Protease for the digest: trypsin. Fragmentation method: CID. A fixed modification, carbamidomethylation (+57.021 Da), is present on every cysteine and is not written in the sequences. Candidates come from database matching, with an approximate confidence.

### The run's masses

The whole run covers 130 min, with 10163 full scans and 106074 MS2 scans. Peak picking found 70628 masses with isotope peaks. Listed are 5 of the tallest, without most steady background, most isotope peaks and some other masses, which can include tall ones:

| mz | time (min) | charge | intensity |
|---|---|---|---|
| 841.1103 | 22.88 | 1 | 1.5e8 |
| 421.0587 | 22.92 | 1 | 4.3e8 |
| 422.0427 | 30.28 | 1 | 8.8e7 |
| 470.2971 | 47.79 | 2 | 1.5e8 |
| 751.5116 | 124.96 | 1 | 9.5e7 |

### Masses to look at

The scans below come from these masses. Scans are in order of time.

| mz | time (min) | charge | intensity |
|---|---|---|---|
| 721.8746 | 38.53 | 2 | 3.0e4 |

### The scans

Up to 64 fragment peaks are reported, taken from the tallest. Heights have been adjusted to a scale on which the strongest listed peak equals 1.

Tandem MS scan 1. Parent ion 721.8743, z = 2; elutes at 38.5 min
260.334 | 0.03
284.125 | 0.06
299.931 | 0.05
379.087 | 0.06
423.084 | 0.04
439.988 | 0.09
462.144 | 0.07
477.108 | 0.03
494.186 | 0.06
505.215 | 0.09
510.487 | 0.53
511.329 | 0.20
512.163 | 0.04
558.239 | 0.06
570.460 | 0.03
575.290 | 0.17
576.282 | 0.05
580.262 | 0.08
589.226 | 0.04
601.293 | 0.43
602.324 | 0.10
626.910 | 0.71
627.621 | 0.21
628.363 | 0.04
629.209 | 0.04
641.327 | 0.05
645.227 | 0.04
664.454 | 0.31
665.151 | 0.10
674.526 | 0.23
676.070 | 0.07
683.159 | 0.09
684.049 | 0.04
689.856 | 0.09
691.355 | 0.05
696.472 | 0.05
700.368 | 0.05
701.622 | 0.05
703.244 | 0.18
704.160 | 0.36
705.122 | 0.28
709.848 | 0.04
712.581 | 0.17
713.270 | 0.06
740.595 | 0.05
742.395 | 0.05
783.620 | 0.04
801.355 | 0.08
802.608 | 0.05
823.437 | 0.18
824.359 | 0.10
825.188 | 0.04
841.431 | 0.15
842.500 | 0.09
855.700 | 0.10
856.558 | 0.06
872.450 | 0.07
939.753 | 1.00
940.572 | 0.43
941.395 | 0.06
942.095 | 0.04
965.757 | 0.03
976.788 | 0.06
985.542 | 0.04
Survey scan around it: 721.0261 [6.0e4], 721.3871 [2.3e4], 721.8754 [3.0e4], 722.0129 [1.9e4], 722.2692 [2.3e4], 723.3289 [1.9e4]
Annotation:
601.293  y5
700.368  y6 +V
872.450  y8 +AT
985.542  y9 +L
641.327  b7
742.395  b8 +T
841.431  b9 +V
823.437  b9-H2O
Best candidate: GDVNALATVPSQNR via the M+1 peak [60%]

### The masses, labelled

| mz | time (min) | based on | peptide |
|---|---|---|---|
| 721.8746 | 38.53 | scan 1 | GDVNALATVPSQNR via the M+1 peak (uncertain) |